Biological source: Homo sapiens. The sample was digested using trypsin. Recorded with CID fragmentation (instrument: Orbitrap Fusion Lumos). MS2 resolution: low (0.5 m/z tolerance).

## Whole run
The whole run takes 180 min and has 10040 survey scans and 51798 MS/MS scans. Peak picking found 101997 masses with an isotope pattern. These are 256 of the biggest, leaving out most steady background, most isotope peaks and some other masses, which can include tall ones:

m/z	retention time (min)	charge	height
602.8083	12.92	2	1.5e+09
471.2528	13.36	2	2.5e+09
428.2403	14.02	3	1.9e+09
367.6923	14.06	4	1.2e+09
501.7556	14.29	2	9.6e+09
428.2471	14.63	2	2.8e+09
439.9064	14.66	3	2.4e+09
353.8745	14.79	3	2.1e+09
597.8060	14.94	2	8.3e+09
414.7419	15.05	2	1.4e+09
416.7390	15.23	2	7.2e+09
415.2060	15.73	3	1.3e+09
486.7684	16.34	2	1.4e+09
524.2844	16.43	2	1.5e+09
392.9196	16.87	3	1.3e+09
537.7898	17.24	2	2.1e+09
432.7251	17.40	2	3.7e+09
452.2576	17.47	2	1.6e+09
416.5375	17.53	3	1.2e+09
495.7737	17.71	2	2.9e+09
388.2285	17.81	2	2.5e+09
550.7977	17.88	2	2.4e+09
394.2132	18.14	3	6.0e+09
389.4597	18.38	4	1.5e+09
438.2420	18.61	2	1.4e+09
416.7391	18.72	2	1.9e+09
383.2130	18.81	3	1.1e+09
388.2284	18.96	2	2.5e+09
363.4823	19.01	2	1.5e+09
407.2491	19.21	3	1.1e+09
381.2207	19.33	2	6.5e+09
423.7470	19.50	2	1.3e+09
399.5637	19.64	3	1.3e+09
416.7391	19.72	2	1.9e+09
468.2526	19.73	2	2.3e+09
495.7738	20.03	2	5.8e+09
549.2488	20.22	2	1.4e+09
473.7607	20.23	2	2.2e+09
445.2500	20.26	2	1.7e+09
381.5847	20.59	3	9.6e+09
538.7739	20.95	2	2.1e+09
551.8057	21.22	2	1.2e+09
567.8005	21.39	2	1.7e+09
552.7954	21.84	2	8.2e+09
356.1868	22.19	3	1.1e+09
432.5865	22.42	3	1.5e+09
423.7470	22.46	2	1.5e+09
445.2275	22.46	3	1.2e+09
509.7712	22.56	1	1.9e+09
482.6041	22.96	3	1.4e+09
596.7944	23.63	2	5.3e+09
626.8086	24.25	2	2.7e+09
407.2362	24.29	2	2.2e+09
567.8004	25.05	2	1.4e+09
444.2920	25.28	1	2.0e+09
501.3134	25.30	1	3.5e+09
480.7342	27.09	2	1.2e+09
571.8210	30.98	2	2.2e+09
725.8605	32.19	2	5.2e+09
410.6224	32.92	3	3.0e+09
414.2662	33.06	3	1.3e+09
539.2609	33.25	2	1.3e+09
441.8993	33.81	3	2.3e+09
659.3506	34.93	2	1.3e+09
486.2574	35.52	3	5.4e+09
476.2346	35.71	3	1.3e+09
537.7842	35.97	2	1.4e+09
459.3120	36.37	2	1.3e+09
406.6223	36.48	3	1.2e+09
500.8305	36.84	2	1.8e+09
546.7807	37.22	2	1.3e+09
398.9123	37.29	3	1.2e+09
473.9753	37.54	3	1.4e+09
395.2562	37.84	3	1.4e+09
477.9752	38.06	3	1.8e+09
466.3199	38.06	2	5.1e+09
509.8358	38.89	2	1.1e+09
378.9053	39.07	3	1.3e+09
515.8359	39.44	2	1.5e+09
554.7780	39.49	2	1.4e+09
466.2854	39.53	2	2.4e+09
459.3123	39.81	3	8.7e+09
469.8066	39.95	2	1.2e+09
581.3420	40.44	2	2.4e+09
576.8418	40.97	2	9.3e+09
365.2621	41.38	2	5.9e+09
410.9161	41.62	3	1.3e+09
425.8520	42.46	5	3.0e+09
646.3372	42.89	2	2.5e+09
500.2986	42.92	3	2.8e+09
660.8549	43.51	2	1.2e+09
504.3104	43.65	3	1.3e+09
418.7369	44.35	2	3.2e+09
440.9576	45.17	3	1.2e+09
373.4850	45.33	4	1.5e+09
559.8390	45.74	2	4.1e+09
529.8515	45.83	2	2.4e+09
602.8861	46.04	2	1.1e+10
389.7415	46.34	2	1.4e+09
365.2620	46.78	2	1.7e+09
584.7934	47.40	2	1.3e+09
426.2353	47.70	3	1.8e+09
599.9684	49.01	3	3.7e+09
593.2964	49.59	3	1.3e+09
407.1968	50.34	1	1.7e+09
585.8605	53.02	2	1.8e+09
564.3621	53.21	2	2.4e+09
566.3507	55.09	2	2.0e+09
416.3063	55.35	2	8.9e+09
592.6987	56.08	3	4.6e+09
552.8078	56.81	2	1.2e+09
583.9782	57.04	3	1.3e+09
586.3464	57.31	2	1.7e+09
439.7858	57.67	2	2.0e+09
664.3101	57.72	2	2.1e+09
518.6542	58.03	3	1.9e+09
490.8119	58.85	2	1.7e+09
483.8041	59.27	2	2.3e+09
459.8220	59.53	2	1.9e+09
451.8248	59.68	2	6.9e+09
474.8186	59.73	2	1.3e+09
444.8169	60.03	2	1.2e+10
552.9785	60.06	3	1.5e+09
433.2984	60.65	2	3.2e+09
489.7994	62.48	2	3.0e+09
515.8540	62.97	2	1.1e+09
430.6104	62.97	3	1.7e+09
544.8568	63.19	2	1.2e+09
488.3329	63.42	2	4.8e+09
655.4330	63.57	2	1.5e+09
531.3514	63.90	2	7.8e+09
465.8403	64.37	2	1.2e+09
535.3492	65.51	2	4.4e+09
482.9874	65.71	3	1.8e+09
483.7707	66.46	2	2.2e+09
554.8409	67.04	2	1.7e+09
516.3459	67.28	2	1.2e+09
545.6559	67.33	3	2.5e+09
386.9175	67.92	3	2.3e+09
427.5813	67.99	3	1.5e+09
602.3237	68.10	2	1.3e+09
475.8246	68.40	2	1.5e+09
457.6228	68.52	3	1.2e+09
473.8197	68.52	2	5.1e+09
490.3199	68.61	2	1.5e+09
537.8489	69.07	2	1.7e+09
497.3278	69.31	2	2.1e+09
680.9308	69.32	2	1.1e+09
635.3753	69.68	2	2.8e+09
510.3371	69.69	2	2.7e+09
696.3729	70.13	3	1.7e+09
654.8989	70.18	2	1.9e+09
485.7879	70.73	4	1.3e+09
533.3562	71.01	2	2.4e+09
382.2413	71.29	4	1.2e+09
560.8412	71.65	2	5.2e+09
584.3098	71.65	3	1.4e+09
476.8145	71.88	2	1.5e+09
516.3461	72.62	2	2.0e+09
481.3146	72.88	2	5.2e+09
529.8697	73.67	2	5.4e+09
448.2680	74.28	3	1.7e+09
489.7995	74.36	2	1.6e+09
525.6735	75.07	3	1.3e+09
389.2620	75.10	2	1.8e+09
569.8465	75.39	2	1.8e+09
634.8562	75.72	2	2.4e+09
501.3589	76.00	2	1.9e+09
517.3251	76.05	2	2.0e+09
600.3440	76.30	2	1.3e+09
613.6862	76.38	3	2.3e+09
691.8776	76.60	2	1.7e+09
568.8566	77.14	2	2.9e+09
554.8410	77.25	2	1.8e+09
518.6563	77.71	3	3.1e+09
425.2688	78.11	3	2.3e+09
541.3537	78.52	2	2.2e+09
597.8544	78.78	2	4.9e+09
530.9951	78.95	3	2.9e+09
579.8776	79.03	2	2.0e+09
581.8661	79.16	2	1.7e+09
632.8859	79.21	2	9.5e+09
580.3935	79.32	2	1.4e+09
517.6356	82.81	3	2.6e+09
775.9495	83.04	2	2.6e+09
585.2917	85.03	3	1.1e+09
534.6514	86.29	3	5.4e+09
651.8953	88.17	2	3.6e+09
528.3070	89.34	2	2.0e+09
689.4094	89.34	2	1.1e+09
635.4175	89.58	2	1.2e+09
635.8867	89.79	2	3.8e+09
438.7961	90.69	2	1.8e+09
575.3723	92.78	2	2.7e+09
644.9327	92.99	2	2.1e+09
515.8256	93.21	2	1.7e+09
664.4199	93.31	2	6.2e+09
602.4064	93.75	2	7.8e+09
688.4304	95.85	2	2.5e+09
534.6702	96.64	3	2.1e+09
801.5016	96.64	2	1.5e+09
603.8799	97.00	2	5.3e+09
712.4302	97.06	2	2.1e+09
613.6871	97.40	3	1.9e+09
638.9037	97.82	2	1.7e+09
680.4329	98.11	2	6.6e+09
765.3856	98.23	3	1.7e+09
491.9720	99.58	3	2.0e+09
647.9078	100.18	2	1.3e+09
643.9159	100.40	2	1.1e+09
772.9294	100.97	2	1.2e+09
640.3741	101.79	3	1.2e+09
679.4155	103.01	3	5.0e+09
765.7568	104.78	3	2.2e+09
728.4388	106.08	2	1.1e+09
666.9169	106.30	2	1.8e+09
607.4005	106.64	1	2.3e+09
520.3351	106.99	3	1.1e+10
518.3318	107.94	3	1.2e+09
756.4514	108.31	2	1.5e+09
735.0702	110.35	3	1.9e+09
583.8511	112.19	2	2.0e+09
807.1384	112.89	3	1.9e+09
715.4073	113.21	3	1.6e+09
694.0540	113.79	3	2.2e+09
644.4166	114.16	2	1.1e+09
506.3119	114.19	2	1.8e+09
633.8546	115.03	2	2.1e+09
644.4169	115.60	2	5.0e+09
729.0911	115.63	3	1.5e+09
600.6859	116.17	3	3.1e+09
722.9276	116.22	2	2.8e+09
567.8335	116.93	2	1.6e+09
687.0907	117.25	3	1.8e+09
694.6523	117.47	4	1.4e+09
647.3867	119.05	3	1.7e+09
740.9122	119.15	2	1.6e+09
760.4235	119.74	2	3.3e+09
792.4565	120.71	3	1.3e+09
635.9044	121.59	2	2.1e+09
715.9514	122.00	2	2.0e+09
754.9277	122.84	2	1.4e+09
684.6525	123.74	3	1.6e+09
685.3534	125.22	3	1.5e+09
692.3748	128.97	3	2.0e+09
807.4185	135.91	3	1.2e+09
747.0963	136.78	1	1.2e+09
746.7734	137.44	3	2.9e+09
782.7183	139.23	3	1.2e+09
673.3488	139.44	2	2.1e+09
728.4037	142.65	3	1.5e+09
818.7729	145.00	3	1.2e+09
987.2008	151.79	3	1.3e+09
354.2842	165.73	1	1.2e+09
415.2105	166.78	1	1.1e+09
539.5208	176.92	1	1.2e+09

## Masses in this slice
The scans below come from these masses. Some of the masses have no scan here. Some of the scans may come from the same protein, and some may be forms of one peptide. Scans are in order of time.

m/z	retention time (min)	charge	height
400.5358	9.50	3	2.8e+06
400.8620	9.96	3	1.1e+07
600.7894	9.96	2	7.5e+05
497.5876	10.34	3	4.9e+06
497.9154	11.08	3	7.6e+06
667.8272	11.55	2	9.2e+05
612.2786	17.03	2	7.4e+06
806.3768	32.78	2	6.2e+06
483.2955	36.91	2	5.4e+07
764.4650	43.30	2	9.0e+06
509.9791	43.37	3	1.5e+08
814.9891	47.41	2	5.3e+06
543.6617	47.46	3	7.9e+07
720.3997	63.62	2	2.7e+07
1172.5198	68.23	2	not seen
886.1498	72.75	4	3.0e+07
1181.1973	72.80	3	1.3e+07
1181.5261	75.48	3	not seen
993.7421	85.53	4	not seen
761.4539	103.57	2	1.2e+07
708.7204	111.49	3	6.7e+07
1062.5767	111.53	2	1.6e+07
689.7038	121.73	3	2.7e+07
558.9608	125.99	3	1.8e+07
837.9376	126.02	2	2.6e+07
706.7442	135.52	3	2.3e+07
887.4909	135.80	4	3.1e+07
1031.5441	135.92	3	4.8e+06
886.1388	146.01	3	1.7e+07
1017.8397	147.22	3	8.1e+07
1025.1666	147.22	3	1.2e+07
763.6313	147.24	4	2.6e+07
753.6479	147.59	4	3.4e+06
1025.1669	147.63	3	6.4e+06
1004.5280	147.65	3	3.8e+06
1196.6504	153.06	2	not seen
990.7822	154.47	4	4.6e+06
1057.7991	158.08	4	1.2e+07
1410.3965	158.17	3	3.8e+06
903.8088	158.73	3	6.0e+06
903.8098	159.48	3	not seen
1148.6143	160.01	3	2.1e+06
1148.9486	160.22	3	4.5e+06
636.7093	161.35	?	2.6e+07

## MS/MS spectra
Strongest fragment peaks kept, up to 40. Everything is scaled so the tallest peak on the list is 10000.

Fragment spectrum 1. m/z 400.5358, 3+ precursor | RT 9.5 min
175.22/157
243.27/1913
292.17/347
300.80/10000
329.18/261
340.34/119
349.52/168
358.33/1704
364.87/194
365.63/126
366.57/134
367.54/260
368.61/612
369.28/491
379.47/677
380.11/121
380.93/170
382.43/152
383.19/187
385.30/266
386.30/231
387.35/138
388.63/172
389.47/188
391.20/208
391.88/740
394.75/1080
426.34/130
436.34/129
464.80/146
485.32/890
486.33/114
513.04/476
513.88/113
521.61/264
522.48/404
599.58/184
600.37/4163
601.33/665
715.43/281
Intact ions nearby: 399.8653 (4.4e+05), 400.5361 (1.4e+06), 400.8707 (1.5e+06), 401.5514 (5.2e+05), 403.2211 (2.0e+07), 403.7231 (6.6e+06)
Identified fragments: no assignments
Assignment: none found

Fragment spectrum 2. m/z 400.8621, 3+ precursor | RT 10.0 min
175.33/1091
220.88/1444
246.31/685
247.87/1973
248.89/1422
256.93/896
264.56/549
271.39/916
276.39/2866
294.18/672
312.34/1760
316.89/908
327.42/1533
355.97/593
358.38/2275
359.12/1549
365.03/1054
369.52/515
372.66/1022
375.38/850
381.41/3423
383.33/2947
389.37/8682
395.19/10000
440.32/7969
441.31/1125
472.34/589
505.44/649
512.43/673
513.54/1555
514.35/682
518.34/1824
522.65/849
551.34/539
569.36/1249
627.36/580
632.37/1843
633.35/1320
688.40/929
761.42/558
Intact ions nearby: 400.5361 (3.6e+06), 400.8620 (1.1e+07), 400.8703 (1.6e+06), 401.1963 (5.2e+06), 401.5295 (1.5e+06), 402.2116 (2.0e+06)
Identified fragments:
- 175.33: y1
- 312.34: y2
- 383.33: y3
- 440.32: y4
- 220.88: y4++
- 569.36: y5
- 358.38: b1
- 518.34: b2
- 632.37: b3
- 316.89: b3++
- 761.42: b4
- 381.41: b4++
- 294.18: y2-H2O
- 551.34: y5-H2O
- 395.19: precursor-H2O+++
- 441.31: y4 isotope
Assignment: (+229.16)-QC(+57.02)NEGAHR
Posterior probability: 0.99
Protein: Rho guanine nucleotide exchange factor 16 (ARHGEF16, Q5VV41)

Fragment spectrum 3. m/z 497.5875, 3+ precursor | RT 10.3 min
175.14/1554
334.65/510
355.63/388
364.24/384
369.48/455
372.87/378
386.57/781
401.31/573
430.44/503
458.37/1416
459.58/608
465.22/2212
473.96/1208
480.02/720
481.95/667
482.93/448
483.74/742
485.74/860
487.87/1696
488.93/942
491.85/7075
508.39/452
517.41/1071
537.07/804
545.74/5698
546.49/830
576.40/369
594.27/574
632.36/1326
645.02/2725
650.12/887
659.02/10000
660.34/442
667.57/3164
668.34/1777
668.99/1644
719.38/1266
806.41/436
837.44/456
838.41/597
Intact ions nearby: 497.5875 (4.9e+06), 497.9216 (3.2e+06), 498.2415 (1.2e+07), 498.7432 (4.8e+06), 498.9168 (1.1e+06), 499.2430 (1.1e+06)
Identified fragments:
- 175.14: y1
- 401.31: y3
- 458.37: y4
- 632.36: y6
- 719.38: y7
- 806.41: y8
- 430.44: b6++
- 473.96: b7++
- 517.41: b8++
- 545.74: b9++
- 659.02: b11++
- 667.57: b4-H2O
- 508.39: b8-H2O++
- 537.07: b9-H2O++
- 650.12: b11-H2O++
- 465.22: b7-H2O++ or b7-NH3++
- 491.85: precursor-H2O+++
Assignment: (+229.16)-RQNGSSSSGPER
Posterior probability: 0.99
Protein: Protein SPT2 homolog (SPTY2D1, Q68D10)

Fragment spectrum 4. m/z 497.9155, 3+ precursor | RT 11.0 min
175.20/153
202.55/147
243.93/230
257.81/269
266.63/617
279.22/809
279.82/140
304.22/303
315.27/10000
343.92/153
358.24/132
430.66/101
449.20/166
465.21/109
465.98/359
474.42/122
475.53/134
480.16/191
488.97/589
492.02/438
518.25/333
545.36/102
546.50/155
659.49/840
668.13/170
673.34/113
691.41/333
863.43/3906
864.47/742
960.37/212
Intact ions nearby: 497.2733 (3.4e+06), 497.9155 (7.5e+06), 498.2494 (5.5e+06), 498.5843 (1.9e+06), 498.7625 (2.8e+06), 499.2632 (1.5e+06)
Identified fragments:
- 304.22: y2
- 863.43: y9
- 257.81: b2++
- 315.27: b3++
- 518.25: b8++
- 659.49: b11++
- 960.37: y10-H2O
- 492.02: precursor-H2O+++
- 864.47: y9 isotope
Assignment: (+229.16)-RQN(+0.98)GSSSSGPER
Posterior probability: 0.90
Protein: Protein SPT2 homolog (SPTY2D1, Q68D10)

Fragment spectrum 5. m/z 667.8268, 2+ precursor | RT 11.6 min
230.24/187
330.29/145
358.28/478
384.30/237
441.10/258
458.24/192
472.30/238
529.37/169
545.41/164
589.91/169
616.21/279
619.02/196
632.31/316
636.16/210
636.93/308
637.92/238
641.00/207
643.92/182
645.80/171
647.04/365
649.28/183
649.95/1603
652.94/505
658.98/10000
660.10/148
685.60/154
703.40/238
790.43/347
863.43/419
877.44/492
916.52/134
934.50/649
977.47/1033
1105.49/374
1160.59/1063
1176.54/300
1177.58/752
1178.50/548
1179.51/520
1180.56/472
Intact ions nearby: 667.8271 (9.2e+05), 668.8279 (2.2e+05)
Identified fragments:
- 458.24: y4
- 632.31: y6
- 863.43: y9
- 977.47: y10
- 358.28: b1
- 472.30: b2
- 529.37: b3
- 703.40: b5
- 790.43: b6
- 877.44: b7
- 934.50: b8
- 1160.59: b10
- 384.30: y3-NH3
- 330.29: a1
- 658.98: precursor-H2O++
Assignment: (+229.16)-QNGSSSSGPER
Posterior probability: 0.99
Protein: Protein SPT2 homolog (SPTY2D1, Q68D10)

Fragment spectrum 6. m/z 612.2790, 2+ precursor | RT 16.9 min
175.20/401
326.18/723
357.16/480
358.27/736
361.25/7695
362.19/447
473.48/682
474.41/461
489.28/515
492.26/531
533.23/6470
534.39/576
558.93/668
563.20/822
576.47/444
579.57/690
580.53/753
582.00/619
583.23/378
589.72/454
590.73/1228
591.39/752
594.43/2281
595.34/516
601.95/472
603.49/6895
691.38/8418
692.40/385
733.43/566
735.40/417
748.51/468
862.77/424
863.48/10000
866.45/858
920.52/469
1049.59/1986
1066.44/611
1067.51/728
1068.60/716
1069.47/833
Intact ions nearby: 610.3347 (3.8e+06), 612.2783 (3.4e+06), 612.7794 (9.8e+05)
Identified fragments:
- 175.20: y1
- 361.25: y3
- 533.23: y5
- 735.40: y7
- 866.45: y8
- 358.27: b1
- 489.28: b2
- 576.47: b3
- 691.38: b4
- 748.51: b5
- 863.48: b6
- 920.52: b7
- 1049.59: b8
- 603.49: precursor-H2O++
- 362.19: y3 isotope
- 534.39: y5 isotope
- 692.40: b4 isotope
Assignment: (+229.16)-QMSDGDGER
Posterior probability: 0.99
Protein: Junctional cadherin 5-associated protein (JCAD, Q9P266)

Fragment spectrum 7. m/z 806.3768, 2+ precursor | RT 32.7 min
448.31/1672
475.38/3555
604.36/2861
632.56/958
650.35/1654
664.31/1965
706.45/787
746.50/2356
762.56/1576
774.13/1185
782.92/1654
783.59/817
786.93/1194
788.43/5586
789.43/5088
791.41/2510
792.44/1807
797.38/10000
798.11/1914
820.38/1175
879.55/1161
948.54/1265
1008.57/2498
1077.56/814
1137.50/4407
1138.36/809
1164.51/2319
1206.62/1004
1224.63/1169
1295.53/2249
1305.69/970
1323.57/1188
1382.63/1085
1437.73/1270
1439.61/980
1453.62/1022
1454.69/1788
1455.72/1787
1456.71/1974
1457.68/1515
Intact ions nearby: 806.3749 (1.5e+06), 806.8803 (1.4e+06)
Identified fragments:
- 475.38: y5
- 604.36: y6
- 820.38: y8
- 948.54: y9
- 1077.56: y10
- 1164.51: y11
- 1295.53: y12
- 448.31: b2
- 664.31: b4
- 792.44: b5
- 879.55: b6
- 1008.57: b7
- 1137.50: b8
- 1224.63: b9
- 1323.57: b10
- 1437.73: b12
- 1206.62: b9-H2O
- 1305.69: b10-H2O
- 797.38: precursor-H2O++
- 1138.36: b8 isotope
Assignment: (+229.16)-SMSEQSEESVGGR
Posterior probability: 0.99
Protein: LIM domain and actin-binding protein 1 (LIMA1, Q9UHB6)

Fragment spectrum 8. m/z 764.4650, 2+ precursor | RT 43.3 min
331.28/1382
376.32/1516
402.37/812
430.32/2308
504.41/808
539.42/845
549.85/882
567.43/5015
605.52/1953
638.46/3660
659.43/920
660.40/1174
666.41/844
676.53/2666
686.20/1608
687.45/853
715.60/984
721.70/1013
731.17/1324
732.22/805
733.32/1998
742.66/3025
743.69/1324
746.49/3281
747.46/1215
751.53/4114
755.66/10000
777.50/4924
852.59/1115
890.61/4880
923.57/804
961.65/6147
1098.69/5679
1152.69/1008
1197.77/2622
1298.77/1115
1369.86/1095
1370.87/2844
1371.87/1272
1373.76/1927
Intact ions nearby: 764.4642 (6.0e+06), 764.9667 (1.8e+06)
Identified fragments:
- 376.32: y1
- 504.41: y2
- 605.52: y3
- 676.53: y4
- 777.50: y5
- 890.61: y6
- 961.65: y7
- 1098.69: y8
- 549.85: y8++
- 1197.77: y9
- 331.28: b1
- 430.32: b2
- 567.43: b3
- 638.46: b4
- 751.53: b5
- 852.59: b6
- 923.57: b7
- 1152.69: b9
- 659.43: y4-NH3
- 402.37: a2
- 539.42: a3
- 755.66: precursor-H2O++
Assignment: (+229.16)-TVHAITATQK(+229.16)
Posterior probability: 0.99
Protein: Glyceraldehyde-3-phosphate dehydrogenase (GAPDH, P04406)

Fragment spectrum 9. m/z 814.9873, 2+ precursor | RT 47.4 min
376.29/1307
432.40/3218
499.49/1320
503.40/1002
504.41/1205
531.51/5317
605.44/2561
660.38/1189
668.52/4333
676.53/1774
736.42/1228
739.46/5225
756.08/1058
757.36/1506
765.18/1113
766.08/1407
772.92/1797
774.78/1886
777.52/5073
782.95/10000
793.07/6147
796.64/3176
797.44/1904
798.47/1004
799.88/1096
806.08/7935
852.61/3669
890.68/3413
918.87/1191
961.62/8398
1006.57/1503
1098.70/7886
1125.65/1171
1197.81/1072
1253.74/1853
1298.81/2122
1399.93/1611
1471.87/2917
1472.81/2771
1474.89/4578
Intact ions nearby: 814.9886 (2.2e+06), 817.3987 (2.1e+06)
Against scan 8, the neutral mass is about 101.04 Da heavier. Shared peaks include that scan's y2, y3, y4, y5, y6, y7, y8 and y9. Shifted by that mass: that scan's b1 to 432.40 (b2 here), b2 to 531.51 (b3 here), b3 to 668.52 (b4 here), b4 to 739.46 (b5 here), b5 to 852.61 (b6 here).
Identified fragments:
- 376.29: y1
- 504.41: y2
- 605.44: y3
- 676.53: y4
- 777.52: y5
- 890.68: y6
- 961.62: y7
- 1098.70: y8
- 1197.81: y9
- 1298.81: y10
- 432.40: b2
- 531.51: b3
- 668.52: b4
- 739.46: b5
- 852.61: b6
- 1125.65: b9
- 1253.74: b10
- 1006.57: b8-H2O
- 503.40: a3
- 806.08: precursor-H2O++
Assignment: (+229.16)-TTVHAITATQK(+229.16)
Posterior probability: 0.99
Protein: Glyceraldehyde-3-phosphate dehydrogenase (GAPDH, P04406)

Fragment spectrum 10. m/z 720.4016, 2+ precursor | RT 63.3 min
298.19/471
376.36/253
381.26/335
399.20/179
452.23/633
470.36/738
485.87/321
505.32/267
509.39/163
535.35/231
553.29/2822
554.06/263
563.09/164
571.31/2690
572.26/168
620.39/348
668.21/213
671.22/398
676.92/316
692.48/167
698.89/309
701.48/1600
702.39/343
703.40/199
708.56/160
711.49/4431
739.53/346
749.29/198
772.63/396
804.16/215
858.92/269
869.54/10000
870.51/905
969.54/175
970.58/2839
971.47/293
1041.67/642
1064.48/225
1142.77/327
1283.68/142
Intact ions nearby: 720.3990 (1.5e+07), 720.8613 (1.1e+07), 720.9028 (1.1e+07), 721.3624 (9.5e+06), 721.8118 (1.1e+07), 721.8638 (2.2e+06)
Identified fragments:
- 376.36: y1
- 505.32: y2
- 1064.48: b7
- 571.31: b3-H2O
- 711.49: precursor-H2O++
- 572.26: b3-H2O isotope
Assignment: (+229.16)-LVM(+15.99)NTMEK(+229.16)
Posterior probability: 0.35
Protein: Protein unc-13 homolog A (UNC13A, Q9UPW8), if the peptide is right

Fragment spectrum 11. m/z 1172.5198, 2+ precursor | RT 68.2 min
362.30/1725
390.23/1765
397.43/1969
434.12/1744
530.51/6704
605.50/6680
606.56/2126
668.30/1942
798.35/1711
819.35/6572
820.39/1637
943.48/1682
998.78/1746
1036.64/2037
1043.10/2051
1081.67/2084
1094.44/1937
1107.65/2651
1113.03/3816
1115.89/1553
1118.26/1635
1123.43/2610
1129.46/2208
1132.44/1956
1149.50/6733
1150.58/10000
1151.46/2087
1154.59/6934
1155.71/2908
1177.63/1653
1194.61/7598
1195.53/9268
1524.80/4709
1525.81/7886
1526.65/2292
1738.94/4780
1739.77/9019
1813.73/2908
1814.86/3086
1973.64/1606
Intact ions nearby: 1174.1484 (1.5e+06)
Identified fragments:
- 605.50: y5
- 1107.65: y9
- 1194.61: y10
- 1524.80: y13
- 1813.73: y16
- 530.51: b4
- 819.35: b7
- 1149.50: b10
- 1738.94: b15
- 1177.63: y10-NH3
- 397.43: b3-H2O
- 1132.44: b10-NH3
- 606.56: y5 isotope
- 820.39: b7 isotope
- 1814.86: y16 isotope
Assignment: (+229.16)-GGADSSDSQDSQQMDAYVPR at M+1
Posterior probability: 0.90
Protein: Junctional cadherin 5-associated protein (JCAD, Q9P266)

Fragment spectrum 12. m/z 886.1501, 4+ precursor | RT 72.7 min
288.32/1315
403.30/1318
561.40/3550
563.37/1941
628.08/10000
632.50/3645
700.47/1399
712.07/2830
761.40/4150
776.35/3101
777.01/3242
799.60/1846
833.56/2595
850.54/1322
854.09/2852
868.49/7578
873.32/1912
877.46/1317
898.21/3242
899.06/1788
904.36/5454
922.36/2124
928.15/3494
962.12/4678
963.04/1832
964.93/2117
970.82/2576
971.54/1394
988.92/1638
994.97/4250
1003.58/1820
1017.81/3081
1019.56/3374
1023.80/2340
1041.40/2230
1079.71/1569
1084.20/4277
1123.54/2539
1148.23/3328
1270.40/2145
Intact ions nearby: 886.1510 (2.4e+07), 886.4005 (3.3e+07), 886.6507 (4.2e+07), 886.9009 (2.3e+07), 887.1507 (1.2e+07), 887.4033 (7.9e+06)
Identified fragments:
- 288.32: y2
- 403.30: y3
- 561.40: y5
- 632.50: y6
- 761.40: y7
- 1003.58: y10
- 563.37: b9++
- 628.08: b10++
- 712.07: b12++
- 776.35: b13++
- 833.56: b14++
- 898.21: b15++
- 962.12: b16++
- 1019.56: b17++
- 1084.20: b18++
- 1148.23: b19++
- 1270.40: b21++
Assignment: (+229.16)-TAMSTPHVAEPAENEQDEQDENGAEASADLR
Posterior probability: 0.99
Protein: Moesin (MSN, P26038)

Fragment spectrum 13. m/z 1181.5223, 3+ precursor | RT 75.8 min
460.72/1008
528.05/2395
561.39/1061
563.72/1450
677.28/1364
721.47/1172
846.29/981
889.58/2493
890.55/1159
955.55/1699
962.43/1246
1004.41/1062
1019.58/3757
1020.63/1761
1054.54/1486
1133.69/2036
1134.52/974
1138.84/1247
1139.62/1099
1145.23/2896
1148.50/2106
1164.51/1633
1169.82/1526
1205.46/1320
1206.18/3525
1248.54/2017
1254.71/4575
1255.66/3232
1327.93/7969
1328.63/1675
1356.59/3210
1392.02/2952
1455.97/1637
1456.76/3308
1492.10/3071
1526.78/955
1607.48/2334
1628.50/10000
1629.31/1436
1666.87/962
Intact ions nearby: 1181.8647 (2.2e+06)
Against scan 12, this peptide measures about 0.97 Da heavier. Shared peaks include that scan's b9++, b16++, b17++, b19++ and y5.
Identified fragments:
- 561.39: y5
- 889.58: y9
- 1133.69: y11
- 1248.54: y12
- 1145.23: y21++
- 721.47: b5
- 955.55: b7
- 1054.54: b8
- 528.05: b8++
- 563.72: b9++
- 1254.71: b10
- 962.43: b16++
- 1019.58: b17++
- 1148.50: b19++
- 1205.46: b20++
- 1327.93: b22++
- 1392.02: b24++
- 1492.10: b26++
- 1628.50: b29++
- 1004.41: y10 or y28+++
- 890.55: y9 isotope
- 1134.52: y11 isotope
- 1255.66: b10 isotope
Assignment: (+229.16)-TAMSTPHVAEPAENEQDEQDEN(+0.98)GAEASADLR
Posterior probability: 0.95
Protein: Moesin (MSN, P26038)

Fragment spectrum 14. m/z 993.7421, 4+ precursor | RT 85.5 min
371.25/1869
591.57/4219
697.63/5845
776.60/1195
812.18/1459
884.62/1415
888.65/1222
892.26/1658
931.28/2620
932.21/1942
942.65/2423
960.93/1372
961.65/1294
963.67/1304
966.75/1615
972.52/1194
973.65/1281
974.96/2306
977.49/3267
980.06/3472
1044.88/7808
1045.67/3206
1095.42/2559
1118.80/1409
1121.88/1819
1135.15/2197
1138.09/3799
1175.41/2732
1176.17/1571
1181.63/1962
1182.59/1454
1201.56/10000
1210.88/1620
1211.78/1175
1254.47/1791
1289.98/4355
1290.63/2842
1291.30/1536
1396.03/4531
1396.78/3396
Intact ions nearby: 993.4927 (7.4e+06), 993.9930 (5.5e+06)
Identified fragments:
- 371.25: y3
- 1044.88: y19++
- 1095.42: y20++
- 1175.41: y21++
- 1210.88: y22++
- 1254.47: y23++
- 1289.98: y24++
- 1396.03: y26++
- 884.62: b6
- 1181.63: b9
- 591.57: b9++
- 697.63: b11++
- 776.60: b13++
- 812.18: b14++
- 892.26: b15++
- 942.65: b16++
- 961.65: y9-NH3
- 963.67: b7-H2O
- 931.28: y17++ or y26+++
- 1182.59: b9 isotope
Assignment: (+229.16)-RAGQNQPAEPDASAC(+57.02)TPESPQEELLSRPAPADVPR at M+1
Posterior probability: 0.80
Close rivals: (+229.16)-RAGQNQPAEPDASAC(+57.02)TPESPQ(+0.98)EELLSRPAPADVPR (0.10)
The extra dalton could be deamidation or an isotope peak.
Protein: Junctional cadherin 5-associated protein (JCAD, Q9P266)

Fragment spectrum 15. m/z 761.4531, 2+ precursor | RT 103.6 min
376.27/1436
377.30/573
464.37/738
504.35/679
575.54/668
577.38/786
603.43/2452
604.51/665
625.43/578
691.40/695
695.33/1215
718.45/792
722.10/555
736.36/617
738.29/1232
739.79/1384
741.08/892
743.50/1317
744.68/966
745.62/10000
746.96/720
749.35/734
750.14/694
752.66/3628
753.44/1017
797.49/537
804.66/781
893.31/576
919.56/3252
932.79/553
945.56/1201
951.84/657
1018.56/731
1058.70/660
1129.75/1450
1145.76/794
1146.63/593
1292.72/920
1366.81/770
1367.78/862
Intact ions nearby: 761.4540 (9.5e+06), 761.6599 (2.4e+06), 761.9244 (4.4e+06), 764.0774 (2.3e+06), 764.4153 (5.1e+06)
Identified fragments:
- 376.27: y1
- 504.35: y2
- 603.43: y3
- 718.45: y4
- 945.56: y6
- 1058.70: y7
- 1129.75: y8
- 464.37: b2
- 577.38: b3
- 691.40: b4
- 804.66: b5
- 919.56: b6
- 1018.56: b7
- 1146.63: b8
- 752.66: precursor-H2O++
- 604.51: y3 isotope
Assignment: (+229.16)-YAINLDVQK(+229.16)
Posterior probability: 0.99
Protein: Serine protease FAM111B (FAM111B, Q6SJ93)

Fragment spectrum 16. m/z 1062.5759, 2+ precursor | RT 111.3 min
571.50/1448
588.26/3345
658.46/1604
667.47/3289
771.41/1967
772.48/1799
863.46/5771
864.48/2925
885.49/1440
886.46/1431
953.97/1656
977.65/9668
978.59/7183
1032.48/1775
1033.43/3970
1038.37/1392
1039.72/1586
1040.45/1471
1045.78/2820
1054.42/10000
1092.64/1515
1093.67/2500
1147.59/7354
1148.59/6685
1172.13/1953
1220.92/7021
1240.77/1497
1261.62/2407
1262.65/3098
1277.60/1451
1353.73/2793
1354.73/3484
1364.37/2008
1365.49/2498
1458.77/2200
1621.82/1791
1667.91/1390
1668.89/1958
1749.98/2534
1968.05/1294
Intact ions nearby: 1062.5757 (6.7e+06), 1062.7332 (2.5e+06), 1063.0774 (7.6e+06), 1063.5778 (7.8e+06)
Identified fragments:
- 667.47: y3
- 863.46: y5
- 977.65: y6
- 1092.64: y7
- 1353.73: y9
- 1667.91: y12
- 571.50: b3
- 658.46: b4
- 771.41: b5
- 885.49: b6
- 1032.48: b7
- 1147.59: b8
- 1261.62: b9
- 1054.42: precursor-NH3++
- 864.48: y5 isotope
- 978.59: y6 isotope
- 1148.59: b8 isotope
Assignment: (+229.16)-NINSINFDNPVYQK(+229.16)
Posterior probability: 0.99
Protein: Low-density lipoprotein receptor (LDLR, P01130)

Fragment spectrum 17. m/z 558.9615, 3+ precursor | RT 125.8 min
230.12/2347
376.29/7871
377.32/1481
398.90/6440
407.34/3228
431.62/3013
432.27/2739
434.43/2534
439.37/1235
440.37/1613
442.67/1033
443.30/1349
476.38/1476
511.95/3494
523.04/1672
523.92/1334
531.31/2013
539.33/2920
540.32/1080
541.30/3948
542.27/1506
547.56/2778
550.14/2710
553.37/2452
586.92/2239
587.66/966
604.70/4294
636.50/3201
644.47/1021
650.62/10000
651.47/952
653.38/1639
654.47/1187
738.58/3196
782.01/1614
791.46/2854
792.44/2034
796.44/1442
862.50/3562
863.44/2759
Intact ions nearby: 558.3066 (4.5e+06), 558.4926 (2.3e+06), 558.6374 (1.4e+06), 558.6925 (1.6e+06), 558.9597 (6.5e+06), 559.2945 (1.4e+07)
Identified fragments:
- 376.29: y1
- 539.33: y2
- 653.38: y3
- 407.34: y4++
- 442.67: y5++
- 531.31: b2
- 644.47: b3
- 791.46: b4
- 862.50: b5
- 431.62: b5++
- 511.95: b6++
- 650.62: b8++
- 796.44: y4-NH3
- 377.32: y1 isotope
- 540.32: y2 isotope
Assignment: (+229.16)-WDLFAC(+57.02)NYK(+229.16)
Posterior probability: 0.99
Protein: Cohesin subunit SA-2 (STAG2, Q8N3U4)

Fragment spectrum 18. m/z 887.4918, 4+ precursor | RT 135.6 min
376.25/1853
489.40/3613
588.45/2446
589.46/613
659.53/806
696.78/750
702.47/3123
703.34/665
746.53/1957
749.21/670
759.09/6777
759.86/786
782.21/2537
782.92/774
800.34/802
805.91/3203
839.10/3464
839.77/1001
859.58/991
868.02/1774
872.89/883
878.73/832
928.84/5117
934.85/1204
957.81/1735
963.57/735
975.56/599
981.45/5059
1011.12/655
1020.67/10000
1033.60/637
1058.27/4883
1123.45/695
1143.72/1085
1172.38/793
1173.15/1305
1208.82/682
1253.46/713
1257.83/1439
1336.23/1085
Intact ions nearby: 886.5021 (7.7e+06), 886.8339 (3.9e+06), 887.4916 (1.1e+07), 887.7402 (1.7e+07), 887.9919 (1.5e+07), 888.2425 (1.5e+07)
Identified fragments:
- 376.25: y1
- 489.40: y2
- 588.45: y3
- 659.53: y4
- 746.53: y5
- 859.58: y6
- 1033.60: y8
- 702.47: b9++
- 759.09: b10++
- 1257.83: b19++
- 589.46: y3 isotope
Assignment: (+229.16)-K(+229.16)GEQMNSAVLPEMENQVAVSSLSAVIK(+229.16)
Posterior probability: 0.90
Protein: DNA mismatch repair protein Msh2 (MSH2, P43246)

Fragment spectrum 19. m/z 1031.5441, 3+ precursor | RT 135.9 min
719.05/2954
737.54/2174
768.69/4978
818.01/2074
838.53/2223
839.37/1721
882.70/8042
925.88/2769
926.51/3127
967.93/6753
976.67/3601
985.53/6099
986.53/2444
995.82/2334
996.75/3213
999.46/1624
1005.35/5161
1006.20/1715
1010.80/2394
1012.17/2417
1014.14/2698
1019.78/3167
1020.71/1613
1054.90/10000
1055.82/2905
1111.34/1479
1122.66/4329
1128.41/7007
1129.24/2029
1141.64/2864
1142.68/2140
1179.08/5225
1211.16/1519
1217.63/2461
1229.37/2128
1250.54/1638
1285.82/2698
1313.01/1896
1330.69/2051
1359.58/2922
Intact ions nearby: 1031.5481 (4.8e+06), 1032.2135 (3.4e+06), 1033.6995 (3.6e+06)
Identified fragments:
- 737.54: y4
- 838.53: y5
- 985.53: y6
- 1141.64: y8
- 1010.80: y16++
- 719.05: b9++
- 768.69: b10++
- 818.01: b11++
- 882.70: b12++
- 925.88: b13++
- 976.67: b14++
- 1005.35: b15++
- 1054.90: b16++
- 1128.41: b17++
- 1179.08: b18++
- 1229.37: b19++
- 1359.58: b21++
- 1285.82: b20-H2O++
- 986.53: y6 isotope
- 1142.68: y8 isotope
Assignment: (+229.16)-K(+229.16)WGDAGAEYVVESTGVFTTMEK(+229.16)
Posterior probability: 0.99
Protein: Glyceraldehyde-3-phosphate dehydrogenase (GAPDH, P04406)

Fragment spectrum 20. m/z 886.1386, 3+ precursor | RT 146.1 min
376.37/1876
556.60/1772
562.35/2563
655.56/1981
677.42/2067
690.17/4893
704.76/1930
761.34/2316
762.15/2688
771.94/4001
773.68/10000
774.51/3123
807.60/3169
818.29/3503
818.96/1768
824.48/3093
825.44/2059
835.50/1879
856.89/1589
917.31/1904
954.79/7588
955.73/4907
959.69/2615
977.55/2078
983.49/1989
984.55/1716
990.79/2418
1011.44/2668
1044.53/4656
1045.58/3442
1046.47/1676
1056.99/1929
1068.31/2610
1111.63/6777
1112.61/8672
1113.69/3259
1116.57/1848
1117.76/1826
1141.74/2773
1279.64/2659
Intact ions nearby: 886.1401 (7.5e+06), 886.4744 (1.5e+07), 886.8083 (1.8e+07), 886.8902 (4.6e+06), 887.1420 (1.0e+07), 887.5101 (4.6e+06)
Identified fragments:
- 376.37: y1
- 562.35: y2
- 677.42: y3
- 824.48: y4
- 1044.53: y6
- 773.68: y11++
- 1111.63: b9
- 690.17: b12++
- 835.50: b15++
- 917.31: b16++
- 990.79: b17++
- 825.44: y4 isotope
- 1045.58: y6 isotope
Assignment: (+229.16)-ADPIVGSLEPGIYAGYFDWK(+229.16)
Posterior probability: 0.90
Protein: Exocyst complex component 2 (EXOC2, Q96KP1)

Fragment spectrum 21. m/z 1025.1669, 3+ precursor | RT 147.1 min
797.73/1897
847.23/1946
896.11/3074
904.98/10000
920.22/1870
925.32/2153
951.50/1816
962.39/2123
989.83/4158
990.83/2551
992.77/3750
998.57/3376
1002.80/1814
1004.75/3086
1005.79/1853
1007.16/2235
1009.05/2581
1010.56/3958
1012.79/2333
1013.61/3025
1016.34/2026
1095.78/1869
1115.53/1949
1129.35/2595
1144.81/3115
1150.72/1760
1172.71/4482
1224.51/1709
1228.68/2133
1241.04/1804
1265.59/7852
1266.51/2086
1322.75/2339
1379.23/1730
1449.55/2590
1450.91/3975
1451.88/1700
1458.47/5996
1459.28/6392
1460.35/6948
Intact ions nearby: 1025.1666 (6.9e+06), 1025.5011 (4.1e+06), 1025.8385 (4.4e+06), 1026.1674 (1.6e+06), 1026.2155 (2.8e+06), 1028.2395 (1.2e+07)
Identified fragments:
- 1095.78: y7
- 797.73: y11++
- 904.98: y13++
- 962.39: y14++
- 1129.35: y17++
- 1172.71: y18++
- 1322.75: y20++
- 1379.23: y21++
- 1150.72: b8
- 989.83: b15++
- 1228.68: b19++ or y8-H2O
- 1265.59: b9 or y19++
Assignment: (+229.16)-SLNWSSFVDNTFAEEFTTQNQK(+229.16) + a sodium ion in place of a proton (+21.982 Da) (site open)
Posterior probability: 0.40
Protein: LIM domain and actin-binding protein 1 (LIMA1, Q9UHB6), if the peptide is right

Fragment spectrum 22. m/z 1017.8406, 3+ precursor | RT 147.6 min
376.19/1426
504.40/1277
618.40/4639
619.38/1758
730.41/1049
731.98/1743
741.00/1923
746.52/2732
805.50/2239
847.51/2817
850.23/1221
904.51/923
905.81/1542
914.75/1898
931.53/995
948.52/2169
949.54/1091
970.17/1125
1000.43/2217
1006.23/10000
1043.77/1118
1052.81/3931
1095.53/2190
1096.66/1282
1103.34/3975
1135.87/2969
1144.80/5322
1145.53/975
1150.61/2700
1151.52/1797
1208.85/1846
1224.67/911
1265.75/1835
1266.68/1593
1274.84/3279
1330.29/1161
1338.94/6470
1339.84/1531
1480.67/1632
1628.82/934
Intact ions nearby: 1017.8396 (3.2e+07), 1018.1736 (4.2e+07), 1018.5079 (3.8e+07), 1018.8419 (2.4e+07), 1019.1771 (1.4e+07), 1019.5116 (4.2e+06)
Identified fragments:
- 376.19: y1
- 504.40: y2
- 618.40: y3
- 746.52: y4
- 847.51: y5
- 948.52: y6
- 1095.53: y7
- 1224.67: y8
- 730.41: b4
- 904.51: b6
- 1150.61: b8
- 1480.67: b11
- 741.00: b11++
- 850.23: b13++
- 914.75: b14++
- 1052.81: b16++
- 1103.34: b17++
- 1274.84: b20++
- 1338.94: b21++
- 931.53: y6-NH3
- 731.98: b11-H2O++
- 805.50: b12-H2O++
- 970.17: b15-H2O++
- 1043.77: b16-H2O++
- 1144.80: b18-H2O++
- 1208.85: b19-H2O++
- 1265.75: b20-H2O++ or b9
- 619.38: y3 isotope
- 949.54: y6 isotope
- 1096.66: y7 isotope
- 1151.52: b8 isotope
Assignment: (+229.16)-SLNWSSFVDNTFAEEFTTQNQK(+229.16)
Posterior probability: 0.99
Protein: LIM domain and actin-binding protein 1 (LIMA1, Q9UHB6)

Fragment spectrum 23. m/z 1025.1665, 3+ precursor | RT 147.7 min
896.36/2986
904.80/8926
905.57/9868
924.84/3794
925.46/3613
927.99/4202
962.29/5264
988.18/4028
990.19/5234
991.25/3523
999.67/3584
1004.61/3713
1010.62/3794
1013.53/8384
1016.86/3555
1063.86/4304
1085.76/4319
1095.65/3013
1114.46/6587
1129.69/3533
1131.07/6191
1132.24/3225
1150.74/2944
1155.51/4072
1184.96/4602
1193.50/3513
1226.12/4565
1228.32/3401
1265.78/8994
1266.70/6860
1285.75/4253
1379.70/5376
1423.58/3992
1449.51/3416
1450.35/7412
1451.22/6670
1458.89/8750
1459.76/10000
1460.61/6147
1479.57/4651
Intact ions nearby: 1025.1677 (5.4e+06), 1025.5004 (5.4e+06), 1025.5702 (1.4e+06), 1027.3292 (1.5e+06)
Identified fragments:
- 1095.65: y7
- 1085.76: y16++
- 1150.74: b8
- 925.46: b14++
- 990.19: b15++
- 1063.86: b16++
- 1114.46: b17++
- 1285.75: b20++
- 896.36: y13-H2O++
- 1265.78: b9 or y19++
Assignment: (+229.16)-SLNWSSFVDNTFAEEFTTQNQK(+229.16) with a sodium ion in place of a proton (+21.982 Da); the site is not settled
Posterior probability: 0.40
Protein: LIM domain and actin-binding protein 1 (LIMA1, Q9UHB6), if the peptide is right

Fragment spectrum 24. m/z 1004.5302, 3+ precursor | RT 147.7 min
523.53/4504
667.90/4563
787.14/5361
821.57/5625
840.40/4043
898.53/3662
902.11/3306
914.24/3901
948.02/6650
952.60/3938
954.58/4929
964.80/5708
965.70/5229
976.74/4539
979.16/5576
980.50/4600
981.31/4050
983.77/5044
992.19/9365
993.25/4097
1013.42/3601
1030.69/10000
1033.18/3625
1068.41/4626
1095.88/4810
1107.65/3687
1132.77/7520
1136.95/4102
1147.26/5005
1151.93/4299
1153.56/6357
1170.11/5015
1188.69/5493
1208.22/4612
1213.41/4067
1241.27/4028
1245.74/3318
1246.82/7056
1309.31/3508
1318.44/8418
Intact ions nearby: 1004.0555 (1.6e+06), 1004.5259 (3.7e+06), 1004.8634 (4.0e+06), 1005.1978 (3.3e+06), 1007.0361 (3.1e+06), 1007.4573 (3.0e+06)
Identified fragments:
- 523.53: y2
- 821.57: y5
- 952.60: y6
- 1213.41: y18++
- 787.14: b9++
- 1030.69: b13++
- 1153.56: b15++
- 1188.69: b16++
Assignment: (+229.16)-K(+229.16)ELQENQDEIENMMNAIFK(+229.16)
Posterior probability: 0.98
Protein: Cohesin subunit SA-2 (STAG2, Q8N3U4)

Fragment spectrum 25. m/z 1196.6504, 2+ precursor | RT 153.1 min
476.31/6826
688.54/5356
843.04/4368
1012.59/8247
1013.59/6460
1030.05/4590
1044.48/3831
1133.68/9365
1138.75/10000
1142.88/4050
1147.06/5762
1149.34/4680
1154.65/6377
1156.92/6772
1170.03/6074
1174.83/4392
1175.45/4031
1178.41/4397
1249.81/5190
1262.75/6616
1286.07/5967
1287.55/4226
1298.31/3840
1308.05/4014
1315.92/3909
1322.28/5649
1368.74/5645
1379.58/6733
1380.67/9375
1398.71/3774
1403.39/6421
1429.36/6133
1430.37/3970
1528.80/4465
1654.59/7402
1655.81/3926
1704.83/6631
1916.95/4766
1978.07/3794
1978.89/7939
Identified fragments:
- 476.31: y4
- 688.54: y6
- 1379.58: y13
- 1654.59: y15
- 1978.07: y18
- 1012.59: b7
- 1013.59: b7 isotope
Assignment: (+229.16)-LAPILC(+57.02)DGTATFVDLVPGFR at M+1
Posterior probability: 0.80
Protein: Centromere/kinetochore protein zw10 homolog (ZW10, O43264), if the peptide is right

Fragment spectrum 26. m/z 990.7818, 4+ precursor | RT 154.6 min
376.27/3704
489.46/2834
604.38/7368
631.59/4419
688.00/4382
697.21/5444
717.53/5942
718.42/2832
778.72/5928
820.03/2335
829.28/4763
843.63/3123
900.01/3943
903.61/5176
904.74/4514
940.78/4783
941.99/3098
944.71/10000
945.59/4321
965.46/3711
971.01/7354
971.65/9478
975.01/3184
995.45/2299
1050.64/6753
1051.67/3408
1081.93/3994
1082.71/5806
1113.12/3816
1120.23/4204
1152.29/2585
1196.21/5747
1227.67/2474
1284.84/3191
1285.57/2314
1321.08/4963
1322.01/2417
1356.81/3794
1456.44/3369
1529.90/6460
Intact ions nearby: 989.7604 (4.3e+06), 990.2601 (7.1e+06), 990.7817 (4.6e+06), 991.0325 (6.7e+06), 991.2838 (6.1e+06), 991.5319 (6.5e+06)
Identified fragments:
- 376.27: y1
- 489.46: y2
- 604.38: y3
- 717.53: y4
- 903.61: y5
- 1050.64: y6
- 1284.84: y20++
- 697.21: b10++
- 778.72: b11++
- 829.28: b12++
- 944.71: b14++
- 995.45: b15++
- 1321.08: b21++
- 820.03: b12-H2O++
- 718.42: y4 isotope
- 1051.67: y6 isotope
Assignment: (+229.16)-HLQTVQQNTIYTC(+57.02)ATPLQEALAQAFWIDIK(+229.16)
Posterior probability: 0.90
Protein: Kynurenine--oxoglutarate transaminase 3 (KYAT3, Q6YP21)

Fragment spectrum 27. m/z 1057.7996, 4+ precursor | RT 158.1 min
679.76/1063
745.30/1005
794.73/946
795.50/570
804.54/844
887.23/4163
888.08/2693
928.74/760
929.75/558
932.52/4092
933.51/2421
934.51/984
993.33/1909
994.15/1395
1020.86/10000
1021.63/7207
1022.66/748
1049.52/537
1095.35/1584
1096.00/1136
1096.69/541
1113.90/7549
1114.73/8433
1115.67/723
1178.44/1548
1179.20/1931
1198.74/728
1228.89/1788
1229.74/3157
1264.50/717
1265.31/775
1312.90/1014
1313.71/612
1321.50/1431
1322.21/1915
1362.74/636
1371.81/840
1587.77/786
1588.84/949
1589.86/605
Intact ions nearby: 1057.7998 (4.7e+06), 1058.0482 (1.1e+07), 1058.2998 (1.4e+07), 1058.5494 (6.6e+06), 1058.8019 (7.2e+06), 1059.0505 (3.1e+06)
Identified fragments:
- 1020.86: y17++
- 1113.90: y18++
- 1178.44: y19++
- 1228.89: y20++
- 1264.50: y21++
- 1321.50: y22++
- 804.54: b5
- 932.52: b6
- 1587.77: b13
- 794.73: b13++
- 887.23: b15++
- 1095.35: b18++
- 993.33: b17-H2O++
- 933.51: b6 isotope
- 1588.84: b13 isotope
Assignment: (+229.16)-STC(+57.02)LLQPTSSALVNATEWPPFVVTLDEVELIHFER
Posterior probability: 0.60
Protein: FACT complex subunit SPT16 (SUPT16H, Q9Y5B9), if the peptide is right

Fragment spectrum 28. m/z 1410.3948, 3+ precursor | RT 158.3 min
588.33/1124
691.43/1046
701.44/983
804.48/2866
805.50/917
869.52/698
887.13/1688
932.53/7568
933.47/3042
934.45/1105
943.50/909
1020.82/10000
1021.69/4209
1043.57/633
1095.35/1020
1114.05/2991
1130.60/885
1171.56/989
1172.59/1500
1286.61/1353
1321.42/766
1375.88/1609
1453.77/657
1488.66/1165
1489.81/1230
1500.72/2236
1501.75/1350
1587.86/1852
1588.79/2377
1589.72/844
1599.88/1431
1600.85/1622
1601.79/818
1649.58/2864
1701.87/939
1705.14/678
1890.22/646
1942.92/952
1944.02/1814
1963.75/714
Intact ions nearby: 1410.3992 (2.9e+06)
Identified fragments:
- 588.33: y4
- 701.44: y5
- 943.50: y7
- 1171.56: y9
- 1286.61: y10
- 1500.72: y12
- 1599.88: y13
- 1942.92: y16
- 1020.82: y17++
- 1114.05: y18++
- 1600.85: y28++
- 1649.58: y29++
- 691.43: b4
- 804.48: b5
- 932.53: b6
- 1130.60: b8
- 1375.88: b11
- 1587.86: b13
- 1890.22: b32++
- 1963.75: b33++
- 1705.14: y30-NH3++
- 805.50: b5 isotope
- 933.47: b6 isotope
- 1501.75: y12 isotope
Assignment: (+229.16)-STC(+57.02)LLQPTSSALVN(+0.98)ATEWPPFVVTLDEVELIHFER
Posterior probability: 0.30
Protein: FACT complex subunit SPT16 (SUPT16H, Q9Y5B9), if the peptide is right

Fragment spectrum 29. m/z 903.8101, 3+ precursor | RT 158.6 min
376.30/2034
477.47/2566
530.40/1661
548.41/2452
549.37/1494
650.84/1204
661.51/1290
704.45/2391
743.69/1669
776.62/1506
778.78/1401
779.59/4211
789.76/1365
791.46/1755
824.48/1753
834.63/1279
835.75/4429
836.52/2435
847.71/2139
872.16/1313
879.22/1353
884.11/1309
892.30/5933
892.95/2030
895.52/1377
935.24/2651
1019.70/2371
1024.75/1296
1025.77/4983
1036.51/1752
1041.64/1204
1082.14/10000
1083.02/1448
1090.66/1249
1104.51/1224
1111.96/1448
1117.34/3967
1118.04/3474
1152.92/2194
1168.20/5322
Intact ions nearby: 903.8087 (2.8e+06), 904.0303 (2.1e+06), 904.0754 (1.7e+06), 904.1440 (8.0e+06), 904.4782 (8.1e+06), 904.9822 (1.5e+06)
Identified fragments:
- 376.30: y1
- 548.41: y3
- 661.51: y4
- 824.48: y5
- 1118.04: y18++
- 743.69: b12++
- 778.78: b13++
- 835.75: b14++
- 879.22: b15++
- 1117.34: b19++
- 530.40: y3-H2O
- 477.47: y2 or y6++
Assignment: (+229.16)-GTSTYDGFGLAWAISEYIATK(+229.16)
Posterior probability: 0.90
Protein: DNA mismatch repair protein Msh2 (MSH2, P43246)

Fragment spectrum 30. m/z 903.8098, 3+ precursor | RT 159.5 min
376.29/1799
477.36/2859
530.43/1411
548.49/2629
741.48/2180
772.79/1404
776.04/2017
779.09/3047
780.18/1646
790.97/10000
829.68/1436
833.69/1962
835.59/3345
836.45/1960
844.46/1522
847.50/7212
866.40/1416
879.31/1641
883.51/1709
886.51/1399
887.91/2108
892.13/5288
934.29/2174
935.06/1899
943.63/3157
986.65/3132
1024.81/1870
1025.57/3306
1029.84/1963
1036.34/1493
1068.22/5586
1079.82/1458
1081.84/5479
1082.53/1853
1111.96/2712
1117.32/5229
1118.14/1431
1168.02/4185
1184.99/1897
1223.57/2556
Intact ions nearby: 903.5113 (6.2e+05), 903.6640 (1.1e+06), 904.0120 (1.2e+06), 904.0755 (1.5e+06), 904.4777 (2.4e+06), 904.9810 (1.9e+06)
The same precursor as scan 29. Recurring here: that scan's b13++, b14++, b15++, b19++, y1 and y3.
Identified fragments:
- 376.29: y1
- 477.36: y2
- 548.49: y3
- 741.48: y11++
- 779.09: b13++
- 835.59: b14++
- 879.31: b15++
- 943.63: b16++
- 1024.81: b17++
- 1081.84: b18++
- 1117.32: b19++
- 1168.02: b20++
- 530.43: y3-H2O
- 883.51: a7
Assignment: (+229.16)-GTSTYDGFGLAWAISEYIATK(+229.16)
Posterior probability: 0.90
Protein: DNA mismatch repair protein Msh2 (MSH2, P43246)

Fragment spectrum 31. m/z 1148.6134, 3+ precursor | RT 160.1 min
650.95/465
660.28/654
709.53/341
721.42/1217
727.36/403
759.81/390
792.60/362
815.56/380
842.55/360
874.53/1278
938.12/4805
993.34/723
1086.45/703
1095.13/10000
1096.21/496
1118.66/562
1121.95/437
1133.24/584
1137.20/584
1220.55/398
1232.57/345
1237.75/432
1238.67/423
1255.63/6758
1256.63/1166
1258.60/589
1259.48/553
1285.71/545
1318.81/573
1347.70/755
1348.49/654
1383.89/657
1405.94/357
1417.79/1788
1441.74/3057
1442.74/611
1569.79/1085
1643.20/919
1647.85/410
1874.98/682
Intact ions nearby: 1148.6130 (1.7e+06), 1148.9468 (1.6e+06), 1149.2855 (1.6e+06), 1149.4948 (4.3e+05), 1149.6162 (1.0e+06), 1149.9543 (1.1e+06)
Identified fragments:
- 660.28: y6
- 874.53: y8
- 1255.63: y12
- 1441.74: y13
- 721.42: y13++
- 1569.79: y14
- 727.36: b6
- 1118.66: b9
- 1318.81: b11
- 1417.79: b12
- 1647.85: b14
- 1874.98: b16
- 938.12: b16++
- 1095.13: b18++
- 1285.71: b22++
- 1237.75: y12-H2O
- 1383.89: b24-H2O++
- 1256.63: y12 isotope
- 1442.74: y13 isotope
Assignment: (+229.16)-GGLNGVDIYSLVTENIQWPNGITLDLLSGR
Posterior probability: 0.90
Protein: Low-density lipoprotein receptor (LDLR, P01130)

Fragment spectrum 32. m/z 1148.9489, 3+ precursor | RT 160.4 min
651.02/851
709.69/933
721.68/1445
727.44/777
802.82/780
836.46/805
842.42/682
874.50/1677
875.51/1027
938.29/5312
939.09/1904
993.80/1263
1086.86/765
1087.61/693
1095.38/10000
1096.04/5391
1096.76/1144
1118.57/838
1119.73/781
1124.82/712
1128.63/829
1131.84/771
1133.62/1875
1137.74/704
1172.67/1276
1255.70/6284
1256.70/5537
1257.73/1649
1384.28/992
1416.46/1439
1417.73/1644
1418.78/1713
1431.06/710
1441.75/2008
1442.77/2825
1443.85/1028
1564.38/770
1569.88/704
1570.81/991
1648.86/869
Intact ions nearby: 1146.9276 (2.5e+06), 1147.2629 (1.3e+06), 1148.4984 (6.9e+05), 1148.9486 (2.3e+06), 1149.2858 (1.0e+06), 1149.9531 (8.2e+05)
Identified fragments:
- 874.50: y8
- 1255.70: y12
- 1441.75: y13
- 721.68: y13++
- 1569.88: y14
- 727.44: b6
- 842.42: b7
- 1118.57: b9
- 1417.73: b12
- 938.29: b16++
- 1095.38: b18++
- 1570.81: y29-NH3++ or y29-H2O++
- 875.51: y8 isotope
- 1256.70: y12 isotope
- 1418.78: b12 isotope
Assignment: (+229.16)-GGLNGVDIYSLVTENIQWPNGITLDLLSGR at M+1
Posterior probability: 0.85
Protein: Low-density lipoprotein receptor (LDLR, P01130)

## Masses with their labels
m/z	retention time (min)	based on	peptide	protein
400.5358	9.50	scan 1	not assigned	-
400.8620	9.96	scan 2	(+229.16)-QC(+57.02)NEGAHR	ARHGEF16
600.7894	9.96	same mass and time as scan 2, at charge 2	(+229.16)-QC(+57.02)NEGAHR	ARHGEF16
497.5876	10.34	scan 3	(+229.16)-RQNGSSSSGPER	SPTY2D1
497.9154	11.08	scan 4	(+229.16)-RQN(+0.98)GSSSSGPER	SPTY2D1
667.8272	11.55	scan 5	(+229.16)-QNGSSSSGPER	SPTY2D1
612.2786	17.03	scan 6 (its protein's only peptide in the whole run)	(+229.16)-QMSDGDGER	JCAD (rests on one peptide)
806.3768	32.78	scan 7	(+229.16)-SMSEQSEESVGGR	LIMA1
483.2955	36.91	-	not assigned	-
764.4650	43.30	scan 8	(+229.16)-TVHAITATQK(+229.16)	GAPDH
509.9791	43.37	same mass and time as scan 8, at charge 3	(+229.16)-TVHAITATQK(+229.16)	GAPDH
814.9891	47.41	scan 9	(+229.16)-TTVHAITATQK(+229.16)	GAPDH
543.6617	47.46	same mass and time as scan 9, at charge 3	(+229.16)-TTVHAITATQK(+229.16)	GAPDH
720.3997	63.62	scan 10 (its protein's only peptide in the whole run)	(+229.16)-LVM(+15.99)NTMEK(+229.16) (only a guess)	UNC13A, if the peptide is right (rests on one peptide)
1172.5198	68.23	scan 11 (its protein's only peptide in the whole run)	(+229.16)-GGADSSDSQDSQQMDAYVPR at M+1	JCAD (rests on one peptide)
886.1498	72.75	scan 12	(+229.16)-TAMSTPHVAEPAENEQDEQDENGAEASADLR	MSN
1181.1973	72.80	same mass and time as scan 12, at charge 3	(+229.16)-TAMSTPHVAEPAENEQDEQDENGAEASADLR	MSN
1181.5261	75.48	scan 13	(+229.16)-TAMSTPHVAEPAENEQDEQDEN(+0.98)GAEASADLR	MSN
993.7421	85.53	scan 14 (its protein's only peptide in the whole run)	(+229.16)-RAGQNQPAEPDASAC(+57.02)TPESPQEELLSRPAPADVPR at M+1 (uncertain)	JCAD (rests on one peptide)
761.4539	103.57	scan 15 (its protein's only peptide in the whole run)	(+229.16)-YAINLDVQK(+229.16)	FAM111B (rests on one peptide)
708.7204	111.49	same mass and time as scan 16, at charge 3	(+229.16)-NINSINFDNPVYQK(+229.16)	LDLR
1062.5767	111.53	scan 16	(+229.16)-NINSINFDNPVYQK(+229.16)	LDLR
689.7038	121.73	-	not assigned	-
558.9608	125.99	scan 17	(+229.16)-WDLFAC(+57.02)NYK(+229.16)	STAG2
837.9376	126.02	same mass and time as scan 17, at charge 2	(+229.16)-WDLFAC(+57.02)NYK(+229.16)	STAG2
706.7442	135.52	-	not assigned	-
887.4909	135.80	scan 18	(+229.16)-K(+229.16)GEQMNSAVLPEMENQVAVSSLSAVIK(+229.16)	MSH2
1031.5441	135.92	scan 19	(+229.16)-K(+229.16)WGDAGAEYVVESTGVFTTMEK(+229.16)	GAPDH
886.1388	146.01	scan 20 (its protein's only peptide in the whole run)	(+229.16)-ADPIVGSLEPGIYAGYFDWK(+229.16)	EXOC2 (rests on one peptide)
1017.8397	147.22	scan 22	(+229.16)-SLNWSSFVDNTFAEEFTTQNQK(+229.16)	LIMA1
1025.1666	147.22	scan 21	(+229.16)-SLNWSSFVDNTFAEEFTTQNQK(+229.16) with a sodium ion in place of a proton (+21.982 Da); the site is not settled (only a guess)	LIMA1, if the peptide is right
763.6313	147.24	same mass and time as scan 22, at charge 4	(+229.16)-SLNWSSFVDNTFAEEFTTQNQK(+229.16)	LIMA1
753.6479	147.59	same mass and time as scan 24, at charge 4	(+229.16)-K(+229.16)ELQENQDEIENMMNAIFK(+229.16)	STAG2
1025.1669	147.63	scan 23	(+229.16)-SLNWSSFVDNTFAEEFTTQNQK(+229.16) + a sodium ion in place of a proton (+21.982 Da) (site open) (only a guess)	LIMA1, if the peptide is right
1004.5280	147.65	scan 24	(+229.16)-K(+229.16)ELQENQDEIENMMNAIFK(+229.16)	STAG2
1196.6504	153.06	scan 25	(+229.16)-LAPILC(+57.02)DGTATFVDLVPGFR at M+1 (uncertain)	ZW10, if the peptide is right
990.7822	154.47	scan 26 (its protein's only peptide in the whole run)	(+229.16)-HLQTVQQNTIYTC(+57.02)ATPLQEALAQAFWIDIK(+229.16)	KYAT3 (rests on one peptide)
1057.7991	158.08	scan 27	(+229.16)-STC(+57.02)LLQPTSSALVNATEWPPFVVTLDEVELIHFER (uncertain)	SUPT16H, if the peptide is right
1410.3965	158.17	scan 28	(+229.16)-STC(+57.02)LLQPTSSALVN(+0.98)ATEWPPFVVTLDEVELIHFER (only a guess)	SUPT16H, if the peptide is right
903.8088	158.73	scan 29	(+229.16)-GTSTYDGFGLAWAISEYIATK(+229.16)	MSH2
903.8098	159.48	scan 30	(+229.16)-GTSTYDGFGLAWAISEYIATK(+229.16)	MSH2
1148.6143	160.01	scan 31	(+229.16)-GGLNGVDIYSLVTENIQWPNGITLDLLSGR	LDLR
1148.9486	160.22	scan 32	(+229.16)-GGLNGVDIYSLVTENIQWPNGITLDLLSGR at M+1	LDLR
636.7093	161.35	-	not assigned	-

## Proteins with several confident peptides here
- Scans 3, 4 and 5: 2 peptides of Protein SPT2 homolog (SPTY2D1, Q68D10). These scans cover residues 399-410 of its 685 residues.
- Scans 6, 11 and 14: 3 peptides of Junctional cadherin 5-associated protein (JCAD, Q9P266). These scans cover residues 198-206, 306-325 and 1105-1139 of its 1359 residues.
- Scans 7 and 22: 2 peptides of LIM domain and actin-binding protein 1 (LIMA1, Q9UHB6). These scans cover residues 617-629 and 704-725 of its 759 residues. Scans 21 and 23 may belong here too.
- Scans 8, 9 and 19: 3 peptides of Glyceraldehyde-3-phosphate dehydrogenase (GAPDH, P04406). These scans cover residues 86-107 and 176-186 of its 335 residues.
- Scans 16, 31 and 32: 2 peptides of Low-density lipoprotein receptor (LDLR, P01130). These scans cover residues 545-574 and 817-830 of its 860 residues.
- Scans 17 and 24: 2 peptides of Cohesin subunit SA-2 (STAG2, Q8N3U4). These scans cover residues 272-290 and 706-714 of its 1231 residues.
- Scans 18, 29 and 30: 2 peptides of DNA mismatch repair protein Msh2 (MSH2, P43246). These scans cover residues 249-275 and 753-773 of its 934 residues.